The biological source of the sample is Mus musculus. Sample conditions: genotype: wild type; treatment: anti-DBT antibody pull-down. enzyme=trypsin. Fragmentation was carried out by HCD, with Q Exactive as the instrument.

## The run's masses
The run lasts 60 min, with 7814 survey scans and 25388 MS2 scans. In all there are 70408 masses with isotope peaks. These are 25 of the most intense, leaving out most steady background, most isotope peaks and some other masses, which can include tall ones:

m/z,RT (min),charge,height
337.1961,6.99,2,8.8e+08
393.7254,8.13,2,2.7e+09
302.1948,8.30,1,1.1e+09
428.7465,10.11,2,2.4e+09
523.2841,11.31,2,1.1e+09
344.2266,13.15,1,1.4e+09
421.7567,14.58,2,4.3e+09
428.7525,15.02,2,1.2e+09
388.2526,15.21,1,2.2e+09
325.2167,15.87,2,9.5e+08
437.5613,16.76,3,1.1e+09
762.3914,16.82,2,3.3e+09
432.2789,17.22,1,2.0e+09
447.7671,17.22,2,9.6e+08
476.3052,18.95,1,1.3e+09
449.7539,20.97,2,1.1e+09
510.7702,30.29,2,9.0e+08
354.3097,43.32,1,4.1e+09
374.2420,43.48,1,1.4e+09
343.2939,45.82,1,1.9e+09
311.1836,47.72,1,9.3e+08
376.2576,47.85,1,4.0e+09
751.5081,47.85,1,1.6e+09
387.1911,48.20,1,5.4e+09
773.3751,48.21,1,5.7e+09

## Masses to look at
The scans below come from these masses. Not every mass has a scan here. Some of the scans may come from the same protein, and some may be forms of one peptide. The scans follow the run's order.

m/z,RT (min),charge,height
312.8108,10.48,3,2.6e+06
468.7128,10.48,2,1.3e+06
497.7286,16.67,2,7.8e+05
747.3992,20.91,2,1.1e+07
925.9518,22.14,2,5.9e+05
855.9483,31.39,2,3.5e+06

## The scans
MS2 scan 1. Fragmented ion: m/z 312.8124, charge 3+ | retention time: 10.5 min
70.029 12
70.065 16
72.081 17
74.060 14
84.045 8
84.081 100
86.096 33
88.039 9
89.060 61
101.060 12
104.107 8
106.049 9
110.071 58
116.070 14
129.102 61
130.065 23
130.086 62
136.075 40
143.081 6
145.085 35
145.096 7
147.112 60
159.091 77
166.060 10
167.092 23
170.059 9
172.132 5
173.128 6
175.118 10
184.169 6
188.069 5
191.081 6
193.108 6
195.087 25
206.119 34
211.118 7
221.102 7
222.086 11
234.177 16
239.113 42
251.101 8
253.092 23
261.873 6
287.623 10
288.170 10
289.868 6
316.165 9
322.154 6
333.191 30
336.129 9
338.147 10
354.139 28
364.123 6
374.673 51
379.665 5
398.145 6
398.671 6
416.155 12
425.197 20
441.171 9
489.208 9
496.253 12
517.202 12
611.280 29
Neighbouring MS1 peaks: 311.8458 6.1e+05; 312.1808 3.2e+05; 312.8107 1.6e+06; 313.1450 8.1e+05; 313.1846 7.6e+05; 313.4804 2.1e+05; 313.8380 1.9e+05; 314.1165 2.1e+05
Labelled peaks:
- 147.112: y1
- 74.060: y1^2
- 333.191: y2
- 496.253: y3
- 611.280: y4
- 374.673: y5^2
- 425.197: y6^2
- 441.171: b4
- 129.102: y1-H2O
- 130.086: y1-NH3
- 316.165: y2-NH3
- 336.129: internal-THD-H2O
- 354.139: internal-THD
- 416.155: internal-HDY
- 517.202: internal-THDY
- 84.081: immonium K-NH3
- 88.039: immonium D
- 110.071: immonium H
- 136.075: immonium Y
- 159.091: immonium W
Candidate sequences:
1) STHDYWK (0.99)

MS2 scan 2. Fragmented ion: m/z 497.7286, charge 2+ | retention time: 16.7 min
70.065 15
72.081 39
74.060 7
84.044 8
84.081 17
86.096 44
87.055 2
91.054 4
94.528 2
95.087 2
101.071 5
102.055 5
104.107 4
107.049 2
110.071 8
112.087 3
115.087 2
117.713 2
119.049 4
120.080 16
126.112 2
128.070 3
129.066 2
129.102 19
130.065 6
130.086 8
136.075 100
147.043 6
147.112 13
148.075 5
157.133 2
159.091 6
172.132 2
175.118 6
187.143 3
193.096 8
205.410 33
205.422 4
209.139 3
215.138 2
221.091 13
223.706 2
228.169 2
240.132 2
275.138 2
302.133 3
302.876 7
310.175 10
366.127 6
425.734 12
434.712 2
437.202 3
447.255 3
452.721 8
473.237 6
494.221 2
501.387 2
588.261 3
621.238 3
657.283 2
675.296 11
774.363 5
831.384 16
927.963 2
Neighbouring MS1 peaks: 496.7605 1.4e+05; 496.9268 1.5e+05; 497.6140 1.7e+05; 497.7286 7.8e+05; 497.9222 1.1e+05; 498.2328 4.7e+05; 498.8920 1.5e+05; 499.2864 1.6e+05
Labelled peaks:
- 147.112: y1
- 310.175: y2
- 473.237: y3
- 588.261: y4
- 675.296: y5
- 774.363: y6
- 831.384: y7
- 221.091: b2
- 129.102: y1-H2O
- 130.086: y1-NH3
- 657.283: y5-H2O
- 193.096: a2
- 302.133: internal-VSD
- 366.127: internal-SDY
- 72.081: immonium V
- 84.081: immonium K-NH3
- 136.075: immonium Y
Candidate sequences:
1) YGVSDYYK (0.99)

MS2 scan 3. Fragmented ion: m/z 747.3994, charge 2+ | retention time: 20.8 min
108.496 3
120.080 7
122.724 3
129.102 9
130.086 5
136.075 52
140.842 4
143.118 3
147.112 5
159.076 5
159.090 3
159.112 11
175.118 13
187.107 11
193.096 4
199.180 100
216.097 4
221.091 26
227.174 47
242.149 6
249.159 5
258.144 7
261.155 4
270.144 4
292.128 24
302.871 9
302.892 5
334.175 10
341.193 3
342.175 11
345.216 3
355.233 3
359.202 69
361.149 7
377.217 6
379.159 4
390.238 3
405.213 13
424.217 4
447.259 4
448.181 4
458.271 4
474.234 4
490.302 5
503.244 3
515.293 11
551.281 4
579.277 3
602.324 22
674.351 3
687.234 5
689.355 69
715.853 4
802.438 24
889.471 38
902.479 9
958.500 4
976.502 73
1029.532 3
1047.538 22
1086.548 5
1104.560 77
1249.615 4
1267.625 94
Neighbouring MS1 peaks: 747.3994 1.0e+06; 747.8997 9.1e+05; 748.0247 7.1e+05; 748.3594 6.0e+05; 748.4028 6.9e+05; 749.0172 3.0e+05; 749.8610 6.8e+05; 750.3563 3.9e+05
Labelled peaks: none
Candidate sequences: no confident match

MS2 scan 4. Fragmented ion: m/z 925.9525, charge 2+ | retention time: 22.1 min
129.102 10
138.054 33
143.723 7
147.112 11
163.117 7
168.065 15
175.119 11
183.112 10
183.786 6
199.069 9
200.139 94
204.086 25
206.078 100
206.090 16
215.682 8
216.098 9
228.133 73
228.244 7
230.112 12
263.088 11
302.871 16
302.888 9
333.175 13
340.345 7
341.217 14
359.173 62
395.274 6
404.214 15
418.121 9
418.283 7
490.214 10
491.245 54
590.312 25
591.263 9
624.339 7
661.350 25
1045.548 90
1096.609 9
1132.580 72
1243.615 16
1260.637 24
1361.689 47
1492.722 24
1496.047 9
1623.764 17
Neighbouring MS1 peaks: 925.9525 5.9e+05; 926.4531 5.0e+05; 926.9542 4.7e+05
Labelled peaks:
- 147.112: y1
- 333.175: y3
- 404.214: y4
- 491.245: y5
- 590.312: y6
- 661.350: y7
- 1045.548: y11
- 1132.580: y12
- 1260.637: y13
- 1361.689: y14
- 1492.722: y15
- 1623.764: y16
- 228.133: b2
- 359.173: b3
- 490.214: b4
- 591.263: b5
- 129.102: y1-H2O
- 1243.615: y13-NH3
- 200.139: a2
- 216.098: internal-QS
- 230.112: internal-TQ
- 263.088: internal-MM
Candidate sequences:
1) NIMMTQSPSSLAVSAGEK (0.99)

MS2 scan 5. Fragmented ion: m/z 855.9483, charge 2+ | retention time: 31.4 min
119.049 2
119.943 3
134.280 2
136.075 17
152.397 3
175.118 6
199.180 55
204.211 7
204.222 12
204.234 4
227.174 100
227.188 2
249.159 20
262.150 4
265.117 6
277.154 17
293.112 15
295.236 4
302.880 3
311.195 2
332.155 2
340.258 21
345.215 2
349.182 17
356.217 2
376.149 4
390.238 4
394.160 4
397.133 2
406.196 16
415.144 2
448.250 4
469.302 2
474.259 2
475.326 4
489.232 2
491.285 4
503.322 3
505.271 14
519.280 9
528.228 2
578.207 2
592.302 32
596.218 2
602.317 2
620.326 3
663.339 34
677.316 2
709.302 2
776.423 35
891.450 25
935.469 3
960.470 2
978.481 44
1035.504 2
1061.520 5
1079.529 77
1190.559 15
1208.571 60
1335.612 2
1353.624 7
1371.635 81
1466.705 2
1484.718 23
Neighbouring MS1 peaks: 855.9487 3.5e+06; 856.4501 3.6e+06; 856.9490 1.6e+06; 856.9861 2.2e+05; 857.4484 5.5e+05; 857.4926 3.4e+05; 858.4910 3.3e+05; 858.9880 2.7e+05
Labelled peaks:
- 175.118: y1
- 262.150: y2
- 349.182: y3
- 448.250: y4
- 505.271: y5
- 592.302: y6
- 1208.571: y12
- 1371.635: y13
- 1484.718: y14
- 227.174: b2
- 340.258: b3
- 503.322: b4
- 332.155: y3-NH3
- 1353.624: y13-H2O
- 677.316: y13-H2O^2
- 1466.705: y14-H2O
- 199.180: a2
- 475.326: a4
- 249.159: internal-IY-CO
- 277.154: internal-IY
- 390.238: internal-LIY
- 136.075: immonium Y
Candidate sequences:
1) LLIYSTSNLNSGVSSR (0.75)

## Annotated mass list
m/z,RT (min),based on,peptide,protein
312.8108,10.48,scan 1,STHDYWK,Ppa1
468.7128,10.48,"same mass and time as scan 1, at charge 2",STHDYWK,Ppa1
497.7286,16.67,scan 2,YGVSDYYK,"spg of Streptococcus sp., a contaminant"
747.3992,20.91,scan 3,not assigned,-
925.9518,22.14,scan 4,NIMMTQSPSSLAVSAGEK,a variant or close relative of Igkv8-30
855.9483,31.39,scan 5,LLIYSTSNLNSGVSSR (uncertain),-